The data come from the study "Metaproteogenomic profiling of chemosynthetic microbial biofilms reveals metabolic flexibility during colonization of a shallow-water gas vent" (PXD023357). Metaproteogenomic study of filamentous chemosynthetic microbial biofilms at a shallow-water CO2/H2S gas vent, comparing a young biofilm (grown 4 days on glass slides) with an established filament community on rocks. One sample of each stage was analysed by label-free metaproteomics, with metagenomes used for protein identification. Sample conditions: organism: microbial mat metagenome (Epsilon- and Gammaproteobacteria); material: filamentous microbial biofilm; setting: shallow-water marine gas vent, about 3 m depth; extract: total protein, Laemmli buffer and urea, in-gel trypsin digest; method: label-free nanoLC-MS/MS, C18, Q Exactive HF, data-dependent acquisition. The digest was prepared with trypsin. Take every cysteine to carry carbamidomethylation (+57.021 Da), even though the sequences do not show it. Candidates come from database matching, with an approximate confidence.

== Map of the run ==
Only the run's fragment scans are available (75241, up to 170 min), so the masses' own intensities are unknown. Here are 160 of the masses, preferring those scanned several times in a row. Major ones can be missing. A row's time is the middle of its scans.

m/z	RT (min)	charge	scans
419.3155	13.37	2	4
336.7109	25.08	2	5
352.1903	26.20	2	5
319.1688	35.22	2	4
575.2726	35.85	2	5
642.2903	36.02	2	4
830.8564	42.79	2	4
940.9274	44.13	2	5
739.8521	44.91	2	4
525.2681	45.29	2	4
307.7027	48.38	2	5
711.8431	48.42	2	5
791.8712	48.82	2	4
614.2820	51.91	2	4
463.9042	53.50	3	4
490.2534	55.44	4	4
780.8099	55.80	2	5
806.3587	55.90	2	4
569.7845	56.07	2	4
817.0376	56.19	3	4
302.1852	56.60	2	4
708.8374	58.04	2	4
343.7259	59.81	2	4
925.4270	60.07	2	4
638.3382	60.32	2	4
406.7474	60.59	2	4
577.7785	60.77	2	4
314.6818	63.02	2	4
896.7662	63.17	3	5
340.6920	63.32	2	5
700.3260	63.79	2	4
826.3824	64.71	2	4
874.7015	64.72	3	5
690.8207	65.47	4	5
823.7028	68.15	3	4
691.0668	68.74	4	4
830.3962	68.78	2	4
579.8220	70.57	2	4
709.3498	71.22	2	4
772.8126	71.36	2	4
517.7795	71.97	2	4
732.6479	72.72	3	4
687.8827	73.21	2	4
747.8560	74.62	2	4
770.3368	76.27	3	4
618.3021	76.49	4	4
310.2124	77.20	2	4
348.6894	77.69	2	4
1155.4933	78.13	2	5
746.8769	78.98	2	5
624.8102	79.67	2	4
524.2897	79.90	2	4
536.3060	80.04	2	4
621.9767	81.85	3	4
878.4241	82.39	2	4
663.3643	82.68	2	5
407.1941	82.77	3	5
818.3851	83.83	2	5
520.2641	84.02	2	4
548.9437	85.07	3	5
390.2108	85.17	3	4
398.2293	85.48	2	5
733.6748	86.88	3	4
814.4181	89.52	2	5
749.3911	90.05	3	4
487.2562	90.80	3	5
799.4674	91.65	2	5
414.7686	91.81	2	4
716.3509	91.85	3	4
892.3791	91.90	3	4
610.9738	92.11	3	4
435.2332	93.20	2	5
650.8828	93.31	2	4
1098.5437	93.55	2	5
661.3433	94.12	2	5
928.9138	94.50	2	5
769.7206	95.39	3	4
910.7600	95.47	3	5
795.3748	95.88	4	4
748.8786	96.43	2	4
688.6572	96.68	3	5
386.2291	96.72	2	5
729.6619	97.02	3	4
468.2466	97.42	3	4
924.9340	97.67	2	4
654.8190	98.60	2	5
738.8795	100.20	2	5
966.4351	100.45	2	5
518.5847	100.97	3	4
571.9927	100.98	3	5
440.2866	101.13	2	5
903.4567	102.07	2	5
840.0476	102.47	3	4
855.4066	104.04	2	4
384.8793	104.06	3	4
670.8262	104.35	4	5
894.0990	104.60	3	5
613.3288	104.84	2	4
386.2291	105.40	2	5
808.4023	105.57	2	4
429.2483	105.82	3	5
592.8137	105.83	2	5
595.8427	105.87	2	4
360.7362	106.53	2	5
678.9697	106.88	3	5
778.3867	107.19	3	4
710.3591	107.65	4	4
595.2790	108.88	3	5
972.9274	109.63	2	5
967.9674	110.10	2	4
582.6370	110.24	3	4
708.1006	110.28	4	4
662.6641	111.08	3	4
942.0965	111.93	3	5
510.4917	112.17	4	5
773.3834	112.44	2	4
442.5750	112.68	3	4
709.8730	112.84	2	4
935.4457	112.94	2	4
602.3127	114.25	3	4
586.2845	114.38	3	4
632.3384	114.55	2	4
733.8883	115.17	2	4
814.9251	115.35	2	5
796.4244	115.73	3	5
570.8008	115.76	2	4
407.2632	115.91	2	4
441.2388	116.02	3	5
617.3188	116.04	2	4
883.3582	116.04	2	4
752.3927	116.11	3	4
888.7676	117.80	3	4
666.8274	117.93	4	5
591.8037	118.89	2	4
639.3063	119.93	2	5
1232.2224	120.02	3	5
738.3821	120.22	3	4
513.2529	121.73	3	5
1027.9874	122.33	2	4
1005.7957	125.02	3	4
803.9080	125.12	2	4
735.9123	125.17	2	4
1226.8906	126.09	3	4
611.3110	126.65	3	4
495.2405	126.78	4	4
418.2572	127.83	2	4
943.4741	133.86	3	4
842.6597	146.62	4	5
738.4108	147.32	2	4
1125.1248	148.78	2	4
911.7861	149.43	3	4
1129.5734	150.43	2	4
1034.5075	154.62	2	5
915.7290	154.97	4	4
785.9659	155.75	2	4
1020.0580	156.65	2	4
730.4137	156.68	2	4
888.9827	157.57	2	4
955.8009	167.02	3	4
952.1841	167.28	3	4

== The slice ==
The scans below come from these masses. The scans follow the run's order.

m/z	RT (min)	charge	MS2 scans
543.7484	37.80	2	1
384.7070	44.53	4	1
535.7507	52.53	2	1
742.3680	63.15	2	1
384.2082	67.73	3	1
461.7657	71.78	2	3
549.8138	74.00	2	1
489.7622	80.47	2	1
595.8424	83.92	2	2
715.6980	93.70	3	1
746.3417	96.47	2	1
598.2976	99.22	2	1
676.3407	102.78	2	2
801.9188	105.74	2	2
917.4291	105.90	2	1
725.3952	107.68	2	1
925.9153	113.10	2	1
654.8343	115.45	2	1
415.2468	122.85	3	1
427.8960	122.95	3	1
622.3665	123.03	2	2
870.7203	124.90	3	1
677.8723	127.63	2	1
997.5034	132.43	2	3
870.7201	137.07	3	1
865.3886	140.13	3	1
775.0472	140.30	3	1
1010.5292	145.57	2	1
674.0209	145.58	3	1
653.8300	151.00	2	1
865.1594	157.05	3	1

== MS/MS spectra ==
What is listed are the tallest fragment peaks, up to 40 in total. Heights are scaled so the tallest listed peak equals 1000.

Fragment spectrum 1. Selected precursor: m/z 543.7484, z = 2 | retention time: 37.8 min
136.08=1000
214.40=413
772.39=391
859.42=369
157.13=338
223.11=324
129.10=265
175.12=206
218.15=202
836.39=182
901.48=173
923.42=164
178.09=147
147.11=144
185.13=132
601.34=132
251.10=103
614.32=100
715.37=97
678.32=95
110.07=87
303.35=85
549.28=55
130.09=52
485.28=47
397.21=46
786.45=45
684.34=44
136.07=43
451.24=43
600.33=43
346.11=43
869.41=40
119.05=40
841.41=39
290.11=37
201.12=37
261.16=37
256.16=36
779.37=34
Annotation: y1 175.12; y4 549.28; y5 678.32; y6 779.37; y7 836.39; y8 923.42; b2 251.10; y4-64 485.28; y5-64 614.32; y6-64 715.37; y7-64 772.39; y8-64 859.42; b3-18 290.11; a2 223.11; Y immonium 136.08
Assignment: YSGTENLM[Oxidation]R (prob. 99%)

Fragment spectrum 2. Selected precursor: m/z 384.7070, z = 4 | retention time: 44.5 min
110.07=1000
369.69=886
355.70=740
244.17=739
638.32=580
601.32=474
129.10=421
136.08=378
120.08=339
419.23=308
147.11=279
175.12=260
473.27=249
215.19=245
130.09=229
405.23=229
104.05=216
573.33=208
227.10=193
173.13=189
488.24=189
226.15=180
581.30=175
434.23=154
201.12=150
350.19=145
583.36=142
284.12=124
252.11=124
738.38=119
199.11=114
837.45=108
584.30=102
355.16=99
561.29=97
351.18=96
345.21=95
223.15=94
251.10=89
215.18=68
Annotation: y1 147.11; y2 244.17; y3 345.21; y5 473.27; y7^2 350.19; b2 252.11; b3 351.18; b4 488.24; b5 601.32; b6 738.38; b6^2 369.69; b7 837.45; b7^2 419.23; y1-18 129.10; y1-17 130.09; y2-18 226.15; a5 573.33; int(TP) 199.11; int(PE) 227.10; int(PEG) 284.12; int(PEGA) 355.16; H immonium 110.07
Assignment: HNVHIHVPEGATPK (prob. 99%)

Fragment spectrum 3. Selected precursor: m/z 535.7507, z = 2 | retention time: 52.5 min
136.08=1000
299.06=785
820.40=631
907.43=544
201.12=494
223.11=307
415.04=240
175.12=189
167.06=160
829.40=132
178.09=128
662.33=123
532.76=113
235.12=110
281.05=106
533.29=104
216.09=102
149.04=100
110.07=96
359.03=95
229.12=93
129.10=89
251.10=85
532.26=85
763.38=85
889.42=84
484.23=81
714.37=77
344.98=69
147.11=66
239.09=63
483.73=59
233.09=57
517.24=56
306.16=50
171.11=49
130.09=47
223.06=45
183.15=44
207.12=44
Against scan 1, this peptide measures about 16.00 Da lighter. Recurring here: scan 1's b2 and y1. Shifted by that mass: that scan's y4 to 533.29, y5 to 662.33, y6 to 763.38, y7 to 820.40, y8 to 907.43.
Annotation: y1 175.12; y2 306.16; y4 533.29; y5 662.33; y6 763.38; y7 820.40; y8 907.43; b2 251.10; y8-18 889.42; b2-18 233.09; a2 223.11; Y immonium 136.08
Assignment: YSGTENLMR (prob. 99%)

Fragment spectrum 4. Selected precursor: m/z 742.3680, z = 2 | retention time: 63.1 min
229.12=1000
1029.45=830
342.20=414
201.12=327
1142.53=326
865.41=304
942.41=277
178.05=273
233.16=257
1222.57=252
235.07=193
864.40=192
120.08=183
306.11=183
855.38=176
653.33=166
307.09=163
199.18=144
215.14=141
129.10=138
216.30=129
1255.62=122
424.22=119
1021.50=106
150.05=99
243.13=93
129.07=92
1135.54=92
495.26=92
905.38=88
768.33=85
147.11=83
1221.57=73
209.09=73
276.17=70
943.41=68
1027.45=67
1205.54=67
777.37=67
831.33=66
Annotation: y1 147.11; y4 424.22; y5 495.26; y7 653.33; y9 855.38; y10 942.41; y11 1029.45; y12 1142.53; y13 1255.62; b2 229.12; b3 342.20; y1-18 129.10; a2 201.12; int(AG) 129.07; int(EI-28) 215.14; int(EI) 243.13
Assignment: VEIISSSDGTAGGYK (prob. 99%)

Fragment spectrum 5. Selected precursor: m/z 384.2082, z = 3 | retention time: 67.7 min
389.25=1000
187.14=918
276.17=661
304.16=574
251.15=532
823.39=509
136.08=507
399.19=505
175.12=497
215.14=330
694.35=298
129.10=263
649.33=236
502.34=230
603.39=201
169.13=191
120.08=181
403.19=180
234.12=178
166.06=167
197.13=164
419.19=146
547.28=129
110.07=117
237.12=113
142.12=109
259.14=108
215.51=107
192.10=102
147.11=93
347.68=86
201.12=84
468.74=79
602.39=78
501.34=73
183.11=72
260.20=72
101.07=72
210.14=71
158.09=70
Annotation: y1 175.12; y2 304.16; y3 419.19; y4 547.28; y5 694.35; y5^2 347.68; y6 823.39; y7^2 468.74; b2 215.14; y1-17 158.09; y6-18^2 403.19; b2-18 197.13; a2 187.14; F immonium 120.08
Assignment: ITIEFKDER (prob. 99%)

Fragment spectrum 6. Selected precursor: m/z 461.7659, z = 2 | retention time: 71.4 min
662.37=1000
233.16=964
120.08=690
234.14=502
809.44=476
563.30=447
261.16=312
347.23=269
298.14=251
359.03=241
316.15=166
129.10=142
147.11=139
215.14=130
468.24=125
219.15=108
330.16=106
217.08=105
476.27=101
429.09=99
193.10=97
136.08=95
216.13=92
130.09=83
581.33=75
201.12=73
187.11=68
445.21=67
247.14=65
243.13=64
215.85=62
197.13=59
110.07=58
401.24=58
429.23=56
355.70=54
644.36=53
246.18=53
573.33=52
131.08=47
Annotation: nothing assigned
Assignment: unidentified

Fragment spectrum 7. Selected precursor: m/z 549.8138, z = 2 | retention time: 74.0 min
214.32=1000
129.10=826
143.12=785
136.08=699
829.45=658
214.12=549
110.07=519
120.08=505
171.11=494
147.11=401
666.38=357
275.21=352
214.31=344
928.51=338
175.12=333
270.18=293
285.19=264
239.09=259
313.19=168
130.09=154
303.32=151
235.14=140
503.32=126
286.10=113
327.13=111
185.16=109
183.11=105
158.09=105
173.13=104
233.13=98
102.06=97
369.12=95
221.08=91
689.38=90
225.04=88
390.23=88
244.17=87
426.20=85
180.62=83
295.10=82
Annotation: y1 147.11; y2 275.21; y3 390.23; y4 503.32; y5 666.38; y6 829.45; y7 928.51; b2 171.11; b3 270.18; y1-18 129.10; y1-17 130.09; a2 143.12; int(YY) 327.13; int(VYY) 426.20; Y immonium 136.08
Assignment: GLVYYLDKK (prob. 99%)

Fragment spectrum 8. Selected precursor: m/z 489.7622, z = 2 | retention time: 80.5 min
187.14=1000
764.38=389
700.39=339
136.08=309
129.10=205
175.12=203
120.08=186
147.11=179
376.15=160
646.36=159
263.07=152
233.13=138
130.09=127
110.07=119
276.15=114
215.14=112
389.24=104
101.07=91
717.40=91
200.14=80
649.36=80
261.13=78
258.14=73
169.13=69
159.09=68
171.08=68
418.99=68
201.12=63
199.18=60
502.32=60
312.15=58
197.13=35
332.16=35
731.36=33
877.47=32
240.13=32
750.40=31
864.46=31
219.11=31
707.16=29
Annotation: y1 147.11; y2 276.15; y3 389.24; y4 502.32; y5 649.36; y6 764.38; y7 877.47; b2 215.14; y1-18 129.10; y1-17 130.09; y2-18 258.14; y6-64 700.39; b2-18 197.13; b3-18 312.15; a2 187.14; int(M[Oxidation]I-28) 233.13; int(M[Oxidation]I) 261.13; int(DM[Oxidation]) 263.07; int(LDM[Oxidation]) 376.15
Assignment: TLDM[Oxidation]ILEK (prob. 99%)

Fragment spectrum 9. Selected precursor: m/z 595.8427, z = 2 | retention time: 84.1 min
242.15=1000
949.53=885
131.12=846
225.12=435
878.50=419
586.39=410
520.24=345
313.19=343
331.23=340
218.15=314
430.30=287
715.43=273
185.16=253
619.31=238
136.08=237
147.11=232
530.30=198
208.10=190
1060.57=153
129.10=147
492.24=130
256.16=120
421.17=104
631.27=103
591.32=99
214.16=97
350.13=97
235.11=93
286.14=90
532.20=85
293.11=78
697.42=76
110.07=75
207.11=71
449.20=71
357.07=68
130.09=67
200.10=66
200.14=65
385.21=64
Annotation: y1 147.11; y2 218.15; y3 331.23; y4 430.30; y6 586.39; y7 715.43; y8 878.50; y9 949.53; b2 242.15; b3 313.19; y1-18 129.10; y1-17 130.09; y2-18 200.14; y7-18 697.42; y10-17 1060.57; y10-18^2 530.30; b2-17 225.12; a2 214.16; int(QA) 200.10; int(AY-28) 207.11; int(AY) 235.11; int(GVV) 256.16; int(EGV) 286.14; int(YE) 293.11; int(YEG) 350.13; int(EGVV) 385.21; int(AYEG) 421.17; int(YEGV) 449.20; Y immonium 136.08
Assignment: LQAYEGVVIAK (prob. 99%)

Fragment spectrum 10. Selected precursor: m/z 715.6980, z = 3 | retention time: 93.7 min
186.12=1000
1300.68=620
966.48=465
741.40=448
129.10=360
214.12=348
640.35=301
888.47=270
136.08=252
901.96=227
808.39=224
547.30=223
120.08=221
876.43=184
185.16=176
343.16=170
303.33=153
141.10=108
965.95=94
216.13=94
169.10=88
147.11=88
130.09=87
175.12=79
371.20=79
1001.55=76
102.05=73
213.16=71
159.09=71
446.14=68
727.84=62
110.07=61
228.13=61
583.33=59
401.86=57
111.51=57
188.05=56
Annotation: y1 175.12; y5 583.33; y6 640.35; y7 741.40; y7^2 371.20; y8 888.47; y9 1001.55; y12 1300.68; y17^2 901.96; y18^2 966.48; b2 214.12; b3 343.16; a2 186.12; int(PA-28) 141.10; int(PA) 169.10; int(SK) 216.13; E immonium 102.05; H immonium 110.07; F immonium 120.08
Assignment: NVETADSKPAMLFTGSIHAR (prob. 90%)

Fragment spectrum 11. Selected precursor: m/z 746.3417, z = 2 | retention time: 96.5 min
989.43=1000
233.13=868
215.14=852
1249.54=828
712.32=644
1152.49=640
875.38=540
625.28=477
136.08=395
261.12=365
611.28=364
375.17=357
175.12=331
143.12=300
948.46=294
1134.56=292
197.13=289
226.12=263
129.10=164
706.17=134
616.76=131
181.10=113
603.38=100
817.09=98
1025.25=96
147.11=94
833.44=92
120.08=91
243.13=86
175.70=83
Annotation: y1 175.12; y5 611.28; y6 712.32; y7 875.38; y8 989.43; y9 1152.49; y10 1249.54; y10^2 625.28; b2 243.13; y10-17^2 616.76; a2 215.14; int(PY-28) 233.13; int(PY) 261.12; int(PYN) 375.17; F immonium 120.08; Y immonium 136.08
Assignment: EIPYNYTSFSDR (prob. 99%)

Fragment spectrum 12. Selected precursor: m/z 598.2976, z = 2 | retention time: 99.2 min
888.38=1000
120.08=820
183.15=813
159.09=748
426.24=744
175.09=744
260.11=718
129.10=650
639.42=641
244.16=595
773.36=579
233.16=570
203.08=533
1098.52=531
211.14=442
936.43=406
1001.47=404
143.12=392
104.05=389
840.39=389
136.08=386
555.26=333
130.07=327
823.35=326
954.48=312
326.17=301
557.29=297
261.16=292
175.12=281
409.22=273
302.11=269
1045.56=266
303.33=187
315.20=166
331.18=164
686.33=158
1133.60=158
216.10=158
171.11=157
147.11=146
Annotation: y1 175.12; y4 426.24; y5 557.29; y6 686.33; y7 773.36; y8 888.38; y9 1001.47; y10 1098.52; y4-17 409.22; int(PID) 326.17; M immonium 104.05
Assignment: PPIDSEMPPGR (prob. 90%)

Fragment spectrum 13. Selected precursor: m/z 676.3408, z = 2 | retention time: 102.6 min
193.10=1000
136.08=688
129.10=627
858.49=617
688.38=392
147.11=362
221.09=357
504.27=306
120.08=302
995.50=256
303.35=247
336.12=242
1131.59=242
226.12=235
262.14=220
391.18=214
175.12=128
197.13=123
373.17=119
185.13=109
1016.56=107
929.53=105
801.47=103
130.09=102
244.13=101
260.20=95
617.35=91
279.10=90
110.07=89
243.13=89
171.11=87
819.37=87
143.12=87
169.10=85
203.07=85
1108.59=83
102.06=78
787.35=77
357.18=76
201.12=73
Annotation: y1 147.11; y2 262.14; y3 391.18; y4 504.27; y5 617.35; y6 688.38; y7 801.47; y8 858.49; y9 929.53; y10 1016.56; y11 1131.59; b2 221.09; b3 336.12; y1-18 129.10; y1-17 130.09; y2-18 244.13; y3-18 373.17; a2 193.10; int(GI-28) 143.12; int(GI) 171.11; int(IA) 185.13; int(DS) 203.07; int(IE) 243.13; int(YD) 279.10; E immonium 102.06; Y immonium 136.08
Assignment: GYDSAGIAIIEN[Deamidated]K (prob. 99%)

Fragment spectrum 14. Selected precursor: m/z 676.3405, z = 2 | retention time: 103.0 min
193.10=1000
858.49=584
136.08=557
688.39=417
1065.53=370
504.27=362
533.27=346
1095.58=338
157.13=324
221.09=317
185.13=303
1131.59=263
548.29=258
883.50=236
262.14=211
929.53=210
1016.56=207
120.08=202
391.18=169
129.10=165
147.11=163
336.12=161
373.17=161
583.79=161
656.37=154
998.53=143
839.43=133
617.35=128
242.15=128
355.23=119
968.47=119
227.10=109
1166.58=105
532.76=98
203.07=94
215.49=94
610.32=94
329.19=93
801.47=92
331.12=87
Same precursor as scan 13 and at about the same time. Recurring here: that scan's y4, y5, y6, y7, y8, y9, y10 and y11.
Annotation: y1 147.11; y2 262.14; y3 391.18; y4 504.27; y5 617.35; y6 688.39; y7 801.47; y8 858.49; y9 929.53; y10 1016.56; y11 1131.59; b2 221.09; b3 336.12; y1-18 129.10; y3-18 373.17; a2 193.10; int(IA-28) 157.13; int(IA) 185.13; int(DS) 203.07; int(AGI) 242.15; int(DSAG) 331.12; int(GIAI) 355.23; Y immonium 136.08
Assignment: GYDSAGIAIIEN[Deamidated]K (prob. 99%)

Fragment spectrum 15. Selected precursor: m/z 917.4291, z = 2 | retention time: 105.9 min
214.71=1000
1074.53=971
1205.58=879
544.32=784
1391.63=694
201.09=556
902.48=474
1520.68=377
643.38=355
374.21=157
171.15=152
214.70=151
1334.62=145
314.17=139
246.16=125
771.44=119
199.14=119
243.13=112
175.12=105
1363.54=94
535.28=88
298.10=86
Annotation: y1 175.12; y2 246.16; y3 374.21; y5 544.32; y6 643.38; y7 771.44; y8 902.48; y10 1074.53; y11 1205.58; y12 1334.62; y13 1391.63; y14 1520.68; b2 201.09; b3 314.17; int(EI) 243.13
Assignment: AEIEGEMGDMQVGLQAR (prob. 99%)

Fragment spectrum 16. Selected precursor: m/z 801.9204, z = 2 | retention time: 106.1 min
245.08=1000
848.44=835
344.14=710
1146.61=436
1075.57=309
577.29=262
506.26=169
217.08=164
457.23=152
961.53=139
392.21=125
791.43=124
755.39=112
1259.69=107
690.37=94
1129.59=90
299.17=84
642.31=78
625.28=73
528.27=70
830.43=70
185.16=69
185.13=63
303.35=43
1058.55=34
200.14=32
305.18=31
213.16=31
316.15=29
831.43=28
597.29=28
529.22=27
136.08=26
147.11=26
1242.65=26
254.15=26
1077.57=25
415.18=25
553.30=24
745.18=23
Annotation: y1 147.11; y3 305.18; y4 392.21; y5 506.26; y6 577.29; y7 690.37; y8 791.43; y9 848.44; y10 961.53; y11 1075.57; y12 1146.61; y13 1259.69; b2 245.08; b3 344.14; b4 457.23; b5 528.27; b6 642.31; b7 755.39; y9-18 830.43; y9-17 831.43; y11-17 1058.55; y12-17 1129.59; b6-17 625.28; a2 217.08; a3 316.15; int(IA) 185.13; int(VI-28) 185.16; int(VI) 213.16; int(IAN) 299.17
Assignment: DEVIANIGTIANSGTK (prob. 99%)

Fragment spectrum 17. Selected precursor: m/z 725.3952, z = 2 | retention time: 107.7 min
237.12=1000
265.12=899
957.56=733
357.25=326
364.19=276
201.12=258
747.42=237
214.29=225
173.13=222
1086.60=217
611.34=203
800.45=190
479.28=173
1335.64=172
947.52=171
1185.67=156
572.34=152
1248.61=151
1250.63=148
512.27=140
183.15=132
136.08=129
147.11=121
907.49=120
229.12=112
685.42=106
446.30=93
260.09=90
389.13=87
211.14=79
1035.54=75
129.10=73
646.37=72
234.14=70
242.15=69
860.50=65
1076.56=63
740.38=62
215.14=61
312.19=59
Annotation: y1 147.11; y2 234.14; y4 446.30; y6 646.37; y7 747.42; y8 860.50; y9 957.56; y9^2 479.28; y10 1086.60; y11 1185.67; b2 265.12; b3 364.19; y1-18 129.10; a2 237.12; int(IS-28) 173.13; int(PI-28) 183.15; int(IS) 201.12; int(PI) 211.14; int(IT) 215.14; int(VE) 229.12; int(PIT) 312.19; int(PITAE) 512.27; int(PITAEV) 611.34; Y immonium 136.08
Assignment: TYVEPITAEVISK (prob. 99%)

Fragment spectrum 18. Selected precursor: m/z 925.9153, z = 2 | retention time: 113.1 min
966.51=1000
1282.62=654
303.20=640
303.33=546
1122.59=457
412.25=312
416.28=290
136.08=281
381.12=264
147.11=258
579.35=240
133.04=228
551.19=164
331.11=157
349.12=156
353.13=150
Annotation: y1 147.11; y3 303.20; y4 416.28; y5 579.35; y9 966.51; y11 1122.59; y12 1282.62; b3 349.12; b3-18 331.11; b5-18 551.19; int(CGY) 381.12; C(cam) immonium 133.04; Y immonium 136.08
Assignment: STCGYCGVGCGLYIGVK (prob. 99%)

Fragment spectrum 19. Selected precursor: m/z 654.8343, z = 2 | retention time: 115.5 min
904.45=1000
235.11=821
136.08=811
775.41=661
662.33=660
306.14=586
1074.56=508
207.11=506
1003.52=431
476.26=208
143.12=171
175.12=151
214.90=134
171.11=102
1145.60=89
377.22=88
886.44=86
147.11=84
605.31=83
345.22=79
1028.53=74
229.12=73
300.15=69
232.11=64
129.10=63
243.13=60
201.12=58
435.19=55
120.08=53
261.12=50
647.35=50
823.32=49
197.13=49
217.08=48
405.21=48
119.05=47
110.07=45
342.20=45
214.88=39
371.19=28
Annotation: y1 175.12; y3 345.22; y4 476.26; y5 605.31; y6 662.33; y7 775.41; y8 904.45; y9 1003.52; y10 1074.56; y11 1145.60; b2 235.11; b3 306.14; b4 405.21; y8-18 886.44; a2 207.11; a4 377.22; int(AV-28) 143.12; int(AV) 171.11; int(VE-28) 201.12; int(VE) 229.12; int(EL) 243.13; int(AVE) 300.15; int(VEL) 342.20; int(AAVE) 371.19; Y immonium 136.08
Assignment: YAAVELGEMGIR (prob. 99%)

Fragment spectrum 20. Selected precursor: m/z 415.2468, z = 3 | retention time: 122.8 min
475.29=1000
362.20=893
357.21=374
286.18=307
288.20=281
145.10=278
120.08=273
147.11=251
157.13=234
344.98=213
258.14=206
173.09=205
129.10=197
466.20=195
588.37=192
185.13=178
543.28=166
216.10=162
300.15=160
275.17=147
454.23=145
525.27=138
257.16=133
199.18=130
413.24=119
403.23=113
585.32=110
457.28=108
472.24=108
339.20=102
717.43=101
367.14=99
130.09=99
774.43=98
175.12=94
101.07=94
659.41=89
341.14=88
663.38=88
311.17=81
Annotation: y1 147.11; y2 275.17; y3 362.20; y4 475.29; y5 588.37; y6 659.41; y7 774.43; b2 173.09; b3 286.18; b4 357.21; b6 585.32; y1-18 129.10; y1-17 130.09; y2-18 257.16; y2-17 258.14; y4-18 457.28; b4-18 339.20; a2 145.10; int(AI-28) 157.13; int(AI) 185.13; int(SQ) 216.10; int(AID) 300.15; int(IAID) 413.24; Q immonium 101.07
Assignment: TAIAIDAIISQK (prob. 99%)
Likely co-fragmented peptide: DHGGVIFIDLR (3+), giving y1 175.12; y2 288.20; b4 367.14; y3 403.23; b5 466.20; y5 663.38

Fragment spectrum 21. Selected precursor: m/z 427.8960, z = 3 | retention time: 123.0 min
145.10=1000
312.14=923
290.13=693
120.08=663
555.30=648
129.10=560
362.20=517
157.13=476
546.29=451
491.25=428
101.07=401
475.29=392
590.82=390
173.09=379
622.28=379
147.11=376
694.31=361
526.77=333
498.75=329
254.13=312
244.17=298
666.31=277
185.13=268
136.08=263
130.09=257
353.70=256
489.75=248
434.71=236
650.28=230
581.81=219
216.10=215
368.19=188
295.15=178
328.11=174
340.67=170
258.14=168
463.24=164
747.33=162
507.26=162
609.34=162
Compared with scan 20, this peptide measures about 37.95 Da heavier. Recurring here: that scan's b2, y1, y3 and y4.
Annotation: y1 147.11; y3 362.20; y4 475.29; y8^2 463.24; y9^2 498.75; y10^2 555.30; y11^2 590.82; b2 173.09; b7 694.31; y1-18 129.10; y1-17 130.09; y2-17 258.14; y9-18^2 489.75; y10-18^2 546.29; y11-18^2 581.81; a2 145.10; a7 666.31; int(AI-28) 157.13; int(AI) 185.13; int(SQ) 216.10; Q immonium 101.07
Assignment: TAIAIDAIISQK + a calcium ion in place of two protons (+37.947 Da) (site open) (prob. 90%)

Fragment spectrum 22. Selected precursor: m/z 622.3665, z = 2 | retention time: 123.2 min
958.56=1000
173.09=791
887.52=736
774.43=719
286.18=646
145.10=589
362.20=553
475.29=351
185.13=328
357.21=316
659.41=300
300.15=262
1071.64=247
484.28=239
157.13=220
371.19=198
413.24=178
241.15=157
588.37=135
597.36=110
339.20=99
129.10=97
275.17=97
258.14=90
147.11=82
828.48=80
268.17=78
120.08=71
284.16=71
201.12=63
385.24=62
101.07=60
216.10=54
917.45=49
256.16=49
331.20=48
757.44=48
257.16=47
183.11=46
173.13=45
Same neutral mass as scan 20, at another charge and at about the same time. The peaks in common include that scan's b4, y1, y2, y3, y4, y5, y6 and y7.
Annotation: y1 147.11; y2 275.17; y3 362.20; y4 475.29; y5 588.37; y6 659.41; y7 774.43; y8 887.52; y9 958.56; y10 1071.64; b2 173.09; b3 286.18; b4 357.21; y1-18 129.10; y2-18 257.16; y2-17 258.14; b3-18 268.17; b4-18 339.20; a2 145.10; int(AI-28) 157.13; int(IS-28) 173.13; int(IS-18) 183.11; int(AI) 185.13; int(IS) 201.12; int(SQ) 216.10; int(AIA) 256.16; int(AID) 300.15; int(AIDA) 371.19; int(AIIS) 385.24; int(IAID) 413.24; Q immonium 101.07
Assignment: TAIAIDAIISQK (prob. 99%)

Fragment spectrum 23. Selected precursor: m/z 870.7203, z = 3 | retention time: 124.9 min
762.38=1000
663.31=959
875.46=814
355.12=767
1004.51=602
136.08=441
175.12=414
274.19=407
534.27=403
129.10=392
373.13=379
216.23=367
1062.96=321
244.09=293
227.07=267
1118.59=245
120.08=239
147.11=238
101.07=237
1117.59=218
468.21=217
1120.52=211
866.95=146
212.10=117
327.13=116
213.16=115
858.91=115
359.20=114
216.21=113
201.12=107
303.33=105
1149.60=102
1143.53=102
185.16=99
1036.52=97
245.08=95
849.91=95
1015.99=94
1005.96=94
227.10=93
Annotation: y1 175.12; y2 274.19; y4 534.27; y5 663.31; y6 762.38; y7 875.46; y8 1004.51; y9 1117.59; y17^2 1062.96; b2 245.08; b3 373.13; b2-18 227.07; b3-18 355.12; b4-18 468.21; int(LV-28) 185.16; int(LV) 213.16; int(DQ) 244.09; Q immonium 101.07; y9 iso1 1118.59
Assignment: EDQLDDEDKEEM[Oxidation]LELVEMEVR (prob. 99%)

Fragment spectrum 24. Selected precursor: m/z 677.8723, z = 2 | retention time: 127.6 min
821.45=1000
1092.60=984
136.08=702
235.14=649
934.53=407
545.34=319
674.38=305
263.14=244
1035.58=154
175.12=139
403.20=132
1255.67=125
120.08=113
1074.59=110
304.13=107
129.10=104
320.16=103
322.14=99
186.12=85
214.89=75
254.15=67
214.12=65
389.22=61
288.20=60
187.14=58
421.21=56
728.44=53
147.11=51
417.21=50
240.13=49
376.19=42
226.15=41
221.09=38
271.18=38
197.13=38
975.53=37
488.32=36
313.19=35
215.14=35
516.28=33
Annotation: y1 175.12; y2 288.20; y4 488.32; y5 545.34; y6 674.38; y7 821.45; y8 934.53; y10 1092.60; y11 1255.67; b2 263.14; b4 421.21; y2-17 271.18; y10-18 1074.59; b4-18 403.20; b5-18 516.28; a2 235.14; int(YAS-18) 304.13; int(YAS) 322.14; F immonium 120.08; Y immonium 136.08
Assignment: VYASIFEGSIIR (prob. 99%)

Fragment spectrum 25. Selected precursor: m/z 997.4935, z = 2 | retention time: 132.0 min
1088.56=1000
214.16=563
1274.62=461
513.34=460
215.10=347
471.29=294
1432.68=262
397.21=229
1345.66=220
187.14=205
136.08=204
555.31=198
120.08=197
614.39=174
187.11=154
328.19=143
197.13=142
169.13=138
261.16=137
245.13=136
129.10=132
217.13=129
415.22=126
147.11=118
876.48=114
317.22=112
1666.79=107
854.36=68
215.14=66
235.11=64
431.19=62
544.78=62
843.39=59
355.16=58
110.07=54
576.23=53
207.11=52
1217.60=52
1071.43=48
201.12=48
Annotation: y1 147.11; y3 317.22; y5 513.34; y6 614.39; y8 876.48; y10 1088.56; y10^2 544.78; y11 1217.60; y12 1274.62; y13 1345.66; y14 1432.68; y16 1666.79; b2 215.10; b3 328.19; b4 415.22; y1-18 129.10; b4-18 397.21; a2 187.11; int(PV-28) 169.13; int(PV) 197.13; int(IS) 201.12; int(SF-28) 207.11; int(SF) 235.11; int(AGEP) 355.16; int(PDFDT) 576.23; F immonium 120.08
Assignment: DVISFSAGEPDFDTPVAVK (prob. 99%)

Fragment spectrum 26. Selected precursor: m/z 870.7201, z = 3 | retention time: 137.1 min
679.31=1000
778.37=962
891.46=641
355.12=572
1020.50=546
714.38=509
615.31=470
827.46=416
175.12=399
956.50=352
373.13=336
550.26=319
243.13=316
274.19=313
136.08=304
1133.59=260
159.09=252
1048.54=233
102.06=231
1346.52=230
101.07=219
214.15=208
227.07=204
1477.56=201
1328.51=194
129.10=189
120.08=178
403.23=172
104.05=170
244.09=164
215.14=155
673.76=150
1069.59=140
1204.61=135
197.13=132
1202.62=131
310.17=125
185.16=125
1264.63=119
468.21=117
Same precursor as scan 23, but 12 min later. A modification may sit on another residue here, which would move the fragments between the two sites. Shared peaks include that scan's b3, y1 and y2.
Annotation: y1 175.12; y2 274.19; y3 403.23; y4 550.26; y5 679.31; y6 778.37; y7 891.46; y8 1020.50; y9 1133.59; y10 1264.63; b3 373.13; b11 1346.52; b11^2 673.76; b12 1477.56; y5-64 615.31; y6-64 714.38; y7-64 827.46; y8-64 956.50; y9-64 1069.59; b2-18 227.07; b3-18 355.12; b4-18 468.21; b11-18 1328.51; a1 102.06; int(LE-28) 215.14; int(LE) 243.13; int(DQ) 244.09; Q immonium 101.07; M immonium 104.05
Assignment: EDQLDDEDKEEMLELVEM[Oxidation]EVR (prob. 99%)

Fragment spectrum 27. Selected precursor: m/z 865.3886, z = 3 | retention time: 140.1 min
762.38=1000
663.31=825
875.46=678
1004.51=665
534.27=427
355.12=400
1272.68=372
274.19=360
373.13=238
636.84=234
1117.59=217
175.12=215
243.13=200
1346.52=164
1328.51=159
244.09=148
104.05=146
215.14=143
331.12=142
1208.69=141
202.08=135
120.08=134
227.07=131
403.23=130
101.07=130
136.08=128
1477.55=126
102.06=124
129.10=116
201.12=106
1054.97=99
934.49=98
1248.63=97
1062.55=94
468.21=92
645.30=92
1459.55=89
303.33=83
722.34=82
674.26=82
Against scan 26, this peptide measures about 15.99 Da lighter. The peaks in common include that scan's b3, b11, b12, y1, y2 and y3. Moved by the same mass: that scan's y4 to 534.27, y5 to 663.31, y6 to 762.38, y7 to 875.46, y8 to 1004.51.
Annotation: y1 175.12; y2 274.19; y3 403.23; y4 534.27; y5 663.31; y6 762.38; y7 875.46; y8 1004.51; y9 1117.59; y10 1248.63; y17^2 1054.97; b3 373.13; b11 1346.52; b12 1477.55; y5-18 645.30; b2-18 227.07; b3-18 355.12; b4-18 468.21; b11-18 1328.51; b12-18 1459.55; a1 102.06; int(LE-28) 215.14; int(LE) 243.13; int(DQ) 244.09; Q immonium 101.07; M immonium 104.05
Assignment: EDQLDDEDKEEMLELVEMEVR (prob. 99%)

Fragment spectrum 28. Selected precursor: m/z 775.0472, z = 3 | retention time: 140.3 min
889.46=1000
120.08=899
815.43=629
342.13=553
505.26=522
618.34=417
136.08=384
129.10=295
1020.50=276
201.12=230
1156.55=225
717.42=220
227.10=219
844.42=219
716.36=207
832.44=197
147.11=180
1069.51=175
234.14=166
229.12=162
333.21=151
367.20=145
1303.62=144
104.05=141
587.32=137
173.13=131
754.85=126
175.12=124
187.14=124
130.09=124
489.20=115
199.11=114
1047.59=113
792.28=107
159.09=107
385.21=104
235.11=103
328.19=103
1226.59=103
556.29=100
Annotation: y1 147.11; y14^2 754.85; b5 587.32; b6 716.36; b7 815.43; b10 1156.55; y1-18 129.10; y1-17 130.09; y2-17 201.12; int(VEV) 328.19; int(PED) 342.13; int(GDVI) 385.21; M immonium 104.05; Y immonium 136.08
Assignment: MKVEVEVPEDYMGDVIGDVAK (prob. 90%)

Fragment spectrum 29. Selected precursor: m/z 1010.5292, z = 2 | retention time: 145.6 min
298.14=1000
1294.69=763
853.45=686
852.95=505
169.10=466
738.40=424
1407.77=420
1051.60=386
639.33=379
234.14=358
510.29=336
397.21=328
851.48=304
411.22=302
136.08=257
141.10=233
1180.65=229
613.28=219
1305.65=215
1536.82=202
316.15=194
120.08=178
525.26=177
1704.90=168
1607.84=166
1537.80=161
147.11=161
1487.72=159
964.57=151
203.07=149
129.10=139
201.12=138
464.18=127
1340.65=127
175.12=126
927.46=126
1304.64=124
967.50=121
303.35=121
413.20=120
Annotation: y1 147.11; y2 234.14; y3 397.21; y4 510.29; y5 639.33; y6 738.40; y7 851.48; y8 964.57; y9 1051.60; y10 1180.65; y11 1294.69; y12 1407.77; y13 1536.82; y14 1607.84; y15 1704.90; y15^2 852.95; b2 203.07; b3 316.15; b4 413.20; b6 613.28; y1-18 129.10; b3-18 298.14; int(PA-28) 141.10; int(PA) 169.10; int(SL) 201.12; int(LPAE) 411.22; int(PAEIN) 525.26; Y immonium 136.08; y15^2 iso1 853.45
Assignment: SDLPAEINESLIVELYSK (prob. 99%)

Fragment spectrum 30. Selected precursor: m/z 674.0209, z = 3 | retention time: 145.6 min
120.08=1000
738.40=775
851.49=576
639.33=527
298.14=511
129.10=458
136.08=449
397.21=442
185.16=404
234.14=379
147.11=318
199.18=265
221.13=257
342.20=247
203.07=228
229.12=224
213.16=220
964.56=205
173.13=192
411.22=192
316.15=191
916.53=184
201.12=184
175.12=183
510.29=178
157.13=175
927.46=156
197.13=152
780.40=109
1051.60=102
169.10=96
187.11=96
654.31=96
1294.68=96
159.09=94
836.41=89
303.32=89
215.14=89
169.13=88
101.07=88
The same neutral mass as scan 29, in a different charge state and at about the same time. Shared peaks include scan 29's y3, y4, y5, y6, y7, y8, y9 and y11.
Annotation: y1 147.11; y2 234.14; y3 397.21; y4 510.29; y5 639.33; y6 738.40; y7 851.49; y8 964.56; y9 1051.60; y11 1294.68; b2 203.07; b3 316.15; y1-18 129.10; b3-18 298.14; int(PA) 169.10; int(SL-28) 173.13; int(IV-28) 185.16; int(SL) 201.12; int(IV) 213.16; int(DL) 229.12; int(IVE) 342.20; int(LPAE) 411.22; int(PAEINE) 654.31; Y immonium 136.08
Assignment: SDLPAEINESLIVELYSK (prob. 99%)

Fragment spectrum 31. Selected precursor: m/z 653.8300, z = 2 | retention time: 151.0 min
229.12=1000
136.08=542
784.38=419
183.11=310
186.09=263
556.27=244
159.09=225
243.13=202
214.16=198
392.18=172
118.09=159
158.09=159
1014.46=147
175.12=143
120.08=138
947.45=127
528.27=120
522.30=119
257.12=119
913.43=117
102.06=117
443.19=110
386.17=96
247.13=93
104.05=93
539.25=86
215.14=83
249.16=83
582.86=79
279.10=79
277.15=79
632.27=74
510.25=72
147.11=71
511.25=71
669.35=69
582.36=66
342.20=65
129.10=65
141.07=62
Annotation: y1 118.09; y2 247.13; b3 257.12; b4 386.17; b5 443.19; b6 556.27; b7 669.35; b8 784.38; b9 947.45; y2-18 229.12; y3-18 342.20; b6-17 539.25; a6 528.27; int(LE-28) 215.14; int(LE) 243.13; int(YL-28) 249.16; int(YL) 277.15; int(DY) 279.10; int(LDY) 392.18; E immonium 102.06; Y immonium 136.08
Assignment: QAGEGILDYLEV (prob. 99%)

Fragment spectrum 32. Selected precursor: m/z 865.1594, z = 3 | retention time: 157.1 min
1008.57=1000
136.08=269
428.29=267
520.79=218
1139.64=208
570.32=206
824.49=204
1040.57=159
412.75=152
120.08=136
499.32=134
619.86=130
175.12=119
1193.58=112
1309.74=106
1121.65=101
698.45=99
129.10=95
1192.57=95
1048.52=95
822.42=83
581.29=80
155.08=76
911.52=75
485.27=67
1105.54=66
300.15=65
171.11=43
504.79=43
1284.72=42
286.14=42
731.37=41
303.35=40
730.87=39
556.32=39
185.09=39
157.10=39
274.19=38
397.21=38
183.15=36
Annotation: y4 428.29; y5 499.32; y8 824.49; y8^2 412.75; y9 911.52; y10 1008.57; y10^2 504.79; y11 1121.65; y12 1284.72; b9^2 485.27; b10 1040.57; b10^2 520.79; b11 1139.64; b11^2 570.32; b12^2 619.86; b13 1309.74; y1-18 129.10; int(GV) 157.10; int(AV) 171.11; int(PS) 185.09; int(DAV) 286.14; int(LDA) 300.15; int(PVEA) 397.21; int(PSPVEA) 581.29; Y immonium 136.08
Assignment: NKGVQTLLDAVVAYLPSPVEAPAIK (prob. 90%)

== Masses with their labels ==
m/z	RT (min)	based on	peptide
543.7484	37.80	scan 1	YSGTENLM[Oxidation]R
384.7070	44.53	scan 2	HNVHIHVPEGATPK
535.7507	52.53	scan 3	YSGTENLMR
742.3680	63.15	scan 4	VEIISSSDGTAGGYK
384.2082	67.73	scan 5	ITIEFKDER
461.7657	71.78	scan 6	unassigned
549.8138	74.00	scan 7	GLVYYLDKK
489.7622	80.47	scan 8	TLDM[Oxidation]ILEK
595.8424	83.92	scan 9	LQAYEGVVIAK
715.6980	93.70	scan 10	NVETADSKPAMLFTGSIHAR
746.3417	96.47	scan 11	EIPYNYTSFSDR
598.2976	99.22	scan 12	PPIDSEMPPGR
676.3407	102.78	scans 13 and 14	GYDSAGIAIIEN[Deamidated]K
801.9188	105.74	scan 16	DEVIANIGTIANSGTK
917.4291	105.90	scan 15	AEIEGEMGDMQVGLQAR
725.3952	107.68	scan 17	TYVEPITAEVISK
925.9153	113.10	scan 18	STCGYCGVGCGLYIGVK
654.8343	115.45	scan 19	YAAVELGEMGIR
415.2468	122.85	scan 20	TAIAIDAIISQK
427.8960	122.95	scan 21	TAIAIDAIISQK and a calcium ion in place of two protons (+37.947 Da), position not fixed by the fragments
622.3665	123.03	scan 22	TAIAIDAIISQK
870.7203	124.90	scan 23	EDQLDDEDKEEM[Oxidation]LELVEMEVR
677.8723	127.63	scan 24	VYASIFEGSIIR
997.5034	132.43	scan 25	DVISFSAGEPDFDTPVAVK
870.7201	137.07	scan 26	EDQLDDEDKEEMLELVEM[Oxidation]EVR
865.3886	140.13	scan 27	EDQLDDEDKEEMLELVEMEVR
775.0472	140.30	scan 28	MKVEVEVPEDYMGDVIGDVAK
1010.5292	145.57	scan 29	SDLPAEINESLIVELYSK
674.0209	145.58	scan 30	SDLPAEINESLIVELYSK
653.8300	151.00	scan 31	QAGEGILDYLEV
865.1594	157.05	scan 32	NKGVQTLLDAVVAYLPSPVEAPAIK